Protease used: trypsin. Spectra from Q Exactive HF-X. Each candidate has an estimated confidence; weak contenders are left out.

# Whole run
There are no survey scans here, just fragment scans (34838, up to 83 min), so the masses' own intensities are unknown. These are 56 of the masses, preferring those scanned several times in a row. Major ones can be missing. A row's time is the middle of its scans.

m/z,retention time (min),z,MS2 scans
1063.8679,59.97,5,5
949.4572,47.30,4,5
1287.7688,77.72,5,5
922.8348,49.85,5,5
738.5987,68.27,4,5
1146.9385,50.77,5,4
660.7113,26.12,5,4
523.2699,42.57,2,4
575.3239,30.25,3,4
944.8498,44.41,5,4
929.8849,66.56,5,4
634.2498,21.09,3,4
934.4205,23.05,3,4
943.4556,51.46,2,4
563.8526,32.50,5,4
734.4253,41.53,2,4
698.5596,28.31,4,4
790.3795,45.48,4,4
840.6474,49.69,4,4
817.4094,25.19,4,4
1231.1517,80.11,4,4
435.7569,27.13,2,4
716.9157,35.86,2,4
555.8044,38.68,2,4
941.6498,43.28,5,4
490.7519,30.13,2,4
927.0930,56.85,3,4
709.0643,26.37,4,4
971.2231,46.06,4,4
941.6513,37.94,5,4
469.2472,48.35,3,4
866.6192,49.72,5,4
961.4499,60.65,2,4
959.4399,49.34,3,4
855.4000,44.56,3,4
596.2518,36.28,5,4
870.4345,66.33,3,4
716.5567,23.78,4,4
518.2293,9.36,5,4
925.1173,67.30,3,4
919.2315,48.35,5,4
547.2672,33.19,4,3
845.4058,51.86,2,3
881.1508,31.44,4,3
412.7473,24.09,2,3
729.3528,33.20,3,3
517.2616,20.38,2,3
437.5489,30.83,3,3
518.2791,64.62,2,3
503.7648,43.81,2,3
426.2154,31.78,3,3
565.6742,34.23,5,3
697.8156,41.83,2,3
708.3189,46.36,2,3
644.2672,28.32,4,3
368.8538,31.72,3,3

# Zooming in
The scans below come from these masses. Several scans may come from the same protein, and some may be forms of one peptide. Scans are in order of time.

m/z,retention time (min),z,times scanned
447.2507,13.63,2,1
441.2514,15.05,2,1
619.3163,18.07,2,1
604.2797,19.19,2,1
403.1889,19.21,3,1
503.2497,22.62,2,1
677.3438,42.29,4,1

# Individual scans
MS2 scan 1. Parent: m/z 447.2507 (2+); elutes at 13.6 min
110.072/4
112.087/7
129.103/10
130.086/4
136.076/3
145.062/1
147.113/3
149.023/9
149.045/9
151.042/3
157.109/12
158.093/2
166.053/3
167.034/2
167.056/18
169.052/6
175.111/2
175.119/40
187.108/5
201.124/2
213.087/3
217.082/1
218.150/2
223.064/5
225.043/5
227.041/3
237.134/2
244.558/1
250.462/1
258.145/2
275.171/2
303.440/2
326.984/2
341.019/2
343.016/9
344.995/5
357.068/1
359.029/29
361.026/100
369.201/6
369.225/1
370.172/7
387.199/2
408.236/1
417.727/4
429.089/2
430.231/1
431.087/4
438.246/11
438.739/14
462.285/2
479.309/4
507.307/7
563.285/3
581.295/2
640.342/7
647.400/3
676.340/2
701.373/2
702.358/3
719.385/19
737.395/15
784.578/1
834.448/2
Peptide candidates:
#1 RPPGVPDR (98%)
Peak identities: 112.087 is immonium R-17; 157.109 is y(1)-18; 158.093 is y(1)-17; 175.119 is y(1); 237.134 is b(2)-17; 369.201 is y(7)(2+); 370.172 is y(3)-17; 387.199 is y(3); 408.236 is b(4); 438.246 is parent-18(2+); 438.739 is parent-17(2+); 479.309 is a(5); 507.307 is b(5); 563.285 is int. PPGVPD; 640.342 is y(6); 701.373 is b(7)-18; 702.358 is b(7)-17; 719.385 is b(7); 737.395 is y(7)

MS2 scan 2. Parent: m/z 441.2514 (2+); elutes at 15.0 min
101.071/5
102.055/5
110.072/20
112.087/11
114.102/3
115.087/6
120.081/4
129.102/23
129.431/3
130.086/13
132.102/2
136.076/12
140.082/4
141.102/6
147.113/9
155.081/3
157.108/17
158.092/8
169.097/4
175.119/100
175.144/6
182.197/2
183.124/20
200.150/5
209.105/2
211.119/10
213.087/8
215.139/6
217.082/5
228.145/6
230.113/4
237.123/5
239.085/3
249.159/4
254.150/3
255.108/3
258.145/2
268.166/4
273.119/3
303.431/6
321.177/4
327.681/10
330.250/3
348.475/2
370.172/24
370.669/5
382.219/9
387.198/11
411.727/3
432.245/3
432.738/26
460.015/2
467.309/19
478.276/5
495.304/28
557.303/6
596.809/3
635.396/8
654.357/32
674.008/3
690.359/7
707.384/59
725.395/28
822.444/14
Peptide candidates:
#1 RAPGIPDR (99%)
Peak identities: 112.087 is immonium R-17; 141.102 is int. AP-28; 155.081 is int. PG; 157.108 is y(1)-18; 158.092 is y(1)-17; 169.097 is int. AP; 175.119 is y(1); 200.150 is a(2); 211.119 is b(2)-17; 213.087 is int. PD; 228.145 is b(2); 268.166 is int. PGI; 273.119 is y(2)-17; 327.681 is y(6)(2+); 370.172 is y(3)-17; 382.219 is b(4); 387.198 is y(3); 432.245 is parent-18(2+); 432.738 is parent-17(2+); 467.309 is a(5); 478.276 is b(5)-17; 495.304 is b(5); 557.303 is y(5); 654.357 is y(6); 690.359 is b(7)-17; 707.384 is b(7); 725.395 is y(7)

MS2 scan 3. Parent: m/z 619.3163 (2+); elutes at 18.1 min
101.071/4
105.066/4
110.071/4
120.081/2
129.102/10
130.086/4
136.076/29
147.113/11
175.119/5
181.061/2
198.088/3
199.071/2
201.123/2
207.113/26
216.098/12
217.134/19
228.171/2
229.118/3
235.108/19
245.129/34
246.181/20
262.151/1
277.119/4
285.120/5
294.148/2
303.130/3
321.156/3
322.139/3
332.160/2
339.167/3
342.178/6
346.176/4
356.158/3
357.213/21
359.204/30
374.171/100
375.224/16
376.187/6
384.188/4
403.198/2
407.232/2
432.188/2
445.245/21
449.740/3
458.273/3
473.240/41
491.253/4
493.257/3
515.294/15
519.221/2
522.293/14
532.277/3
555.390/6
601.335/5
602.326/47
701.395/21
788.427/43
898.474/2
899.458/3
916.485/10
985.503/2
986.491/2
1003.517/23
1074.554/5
Peptide candidates:
#1 YASQSLQSTPR (85%)
Peak identities: 101.071 is immonium Q; 136.076 is immonium Y; 175.119 is y(1); 207.113 is a(2); 235.108 is b(2); 285.120 is int. SQS-18; 294.148 is a(3); 303.130 is int. SQS; 322.139 is b(3); 432.188 is b(4)-18; 449.740 is y(8)-18(2+); 493.257 is y(9)-18(2+); 519.221 is b(5)-18; 701.395 is y(6); 788.427 is y(7); 898.474 is y(8)-18; 899.458 is y(8)-17; 916.485 is y(8); 985.503 is y(9)-18; 986.491 is y(9)-17; 1003.517 is y(9); 1074.554 is y(10)

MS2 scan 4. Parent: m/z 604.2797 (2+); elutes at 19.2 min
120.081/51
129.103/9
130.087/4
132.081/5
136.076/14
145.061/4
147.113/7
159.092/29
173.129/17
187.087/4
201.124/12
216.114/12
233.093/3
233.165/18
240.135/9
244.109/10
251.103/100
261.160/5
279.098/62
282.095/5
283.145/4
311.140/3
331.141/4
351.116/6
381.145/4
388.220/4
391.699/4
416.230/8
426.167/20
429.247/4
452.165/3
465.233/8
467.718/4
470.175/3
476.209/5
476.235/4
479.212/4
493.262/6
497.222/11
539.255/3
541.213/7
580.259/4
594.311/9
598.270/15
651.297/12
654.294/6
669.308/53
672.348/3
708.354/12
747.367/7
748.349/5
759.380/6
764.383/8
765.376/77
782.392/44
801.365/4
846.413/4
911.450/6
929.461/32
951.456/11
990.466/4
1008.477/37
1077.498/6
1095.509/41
Peptide candidates:
#1 DYFIATC(+119.00)KK (90%)
Peak identities: 120.081 is immonium F; 129.103 is y(1)-18; 130.087 is y(1)-17; 136.076 is immonium Y; 147.113 is y(1); 233.165 is int. FI-28; 251.103 is a(2); 261.160 is int. FI; 279.098 is b(2); 283.145 is int. YF-28; 311.140 is int. YF; 351.116 is int. C(+119.00)K; 391.699 is y(6)(2+); 426.167 is b(3); 452.165 is int. TC(+119.00)K; 465.233 is y(7)(2+); 479.212 is y(3)-18; 497.222 is y(3); 539.255 is b(4); 580.259 is y(4)-18; 598.270 is y(4); 651.297 is y(5)-18; 669.308 is y(5); 764.383 is y(6)-18; 782.392 is y(6); 911.450 is y(7)-18; 929.461 is y(7)

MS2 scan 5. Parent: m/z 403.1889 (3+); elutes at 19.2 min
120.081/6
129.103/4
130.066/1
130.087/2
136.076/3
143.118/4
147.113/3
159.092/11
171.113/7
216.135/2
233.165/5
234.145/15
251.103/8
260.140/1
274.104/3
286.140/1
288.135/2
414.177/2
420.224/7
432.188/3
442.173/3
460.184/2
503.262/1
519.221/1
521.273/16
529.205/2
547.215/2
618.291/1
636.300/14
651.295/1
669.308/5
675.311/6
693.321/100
Peptide candidates:
#1 LHSDM(+15.99)STWSK (30%)
#2 DYFIATC(+119.00)KK (15%)
Peak identities (first sequence): 129.103 is y(1)-18; 130.087 is y(1)-17; 147.113 is y(1); 159.092 is immonium W; 216.135 is y(2)-18; 234.145 is y(2); 420.224 is y(3); 503.262 is y(4)-18; 521.273 is y(4)

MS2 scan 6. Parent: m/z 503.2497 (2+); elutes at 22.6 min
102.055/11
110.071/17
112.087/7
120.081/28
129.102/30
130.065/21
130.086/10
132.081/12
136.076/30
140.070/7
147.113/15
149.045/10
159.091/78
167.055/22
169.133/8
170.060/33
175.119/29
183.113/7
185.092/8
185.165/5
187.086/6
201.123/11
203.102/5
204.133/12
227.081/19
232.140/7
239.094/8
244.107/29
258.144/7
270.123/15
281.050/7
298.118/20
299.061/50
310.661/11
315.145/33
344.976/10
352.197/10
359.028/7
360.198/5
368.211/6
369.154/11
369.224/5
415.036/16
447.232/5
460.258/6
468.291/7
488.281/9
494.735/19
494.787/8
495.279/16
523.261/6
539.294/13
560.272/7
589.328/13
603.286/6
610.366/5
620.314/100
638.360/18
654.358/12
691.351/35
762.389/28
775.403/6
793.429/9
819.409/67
Peptide candidates:
#1 WGAAPYQGR (99%)
Peak identities: 112.087 is immonium R-17; 136.076 is immonium Y; 159.091 is immonium W; 175.119 is y(1); 232.140 is y(2); 244.107 is b(2); 310.661 is y(5)(2+); 315.145 is b(3); 360.198 is y(3); 494.735 is parent-17(2+); 523.261 is y(4); 603.286 is y(5)-17; 620.314 is y(5); 691.351 is y(6); 762.389 is y(7); 819.409 is y(8)

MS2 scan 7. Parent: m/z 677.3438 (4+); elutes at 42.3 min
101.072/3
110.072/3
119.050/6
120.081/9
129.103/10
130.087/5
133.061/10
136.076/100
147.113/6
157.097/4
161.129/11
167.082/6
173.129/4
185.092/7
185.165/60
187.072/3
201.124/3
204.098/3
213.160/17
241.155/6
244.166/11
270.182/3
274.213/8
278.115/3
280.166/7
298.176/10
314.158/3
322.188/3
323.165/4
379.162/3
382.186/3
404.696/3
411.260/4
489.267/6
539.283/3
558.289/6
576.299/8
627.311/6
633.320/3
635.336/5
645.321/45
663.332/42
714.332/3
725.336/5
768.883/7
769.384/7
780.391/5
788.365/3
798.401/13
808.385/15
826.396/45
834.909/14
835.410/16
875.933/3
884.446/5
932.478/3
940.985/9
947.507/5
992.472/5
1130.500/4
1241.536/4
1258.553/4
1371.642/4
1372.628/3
Peptide candidates:
#1 (-17.03)-QLLEHRDFIGLDYPSLYMC(+57.02)KPK (60%)
Peak identities: 101.072 is immonium Q; 110.072 is immonium H; 120.081 is immonium F; 129.103 is y(1)-18; 130.087 is y(1)-17; 136.076 is immonium Y; 147.113 is y(1); 244.166 is y(2); 280.166 is int. PSL-18; 298.176 is int. PSL; 663.332 is y(5); 826.396 is y(6); 875.933 is b(15)-17(2+); 884.446 is b(15)(2+); 940.985 is b(16)(2+)

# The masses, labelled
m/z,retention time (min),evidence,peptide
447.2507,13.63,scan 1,RPPGVPDR
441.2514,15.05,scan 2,RAPGIPDR
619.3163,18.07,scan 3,YASQSLQSTPR
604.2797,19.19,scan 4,DYFIATC(+119.00)KK
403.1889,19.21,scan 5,LHSDM(+15.99)STWSK (only a guess)
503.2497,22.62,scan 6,WGAAPYQGR
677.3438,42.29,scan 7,(-17.03)-QLLEHRDFIGLDYPSLYMC(+57.02)KPK (uncertain)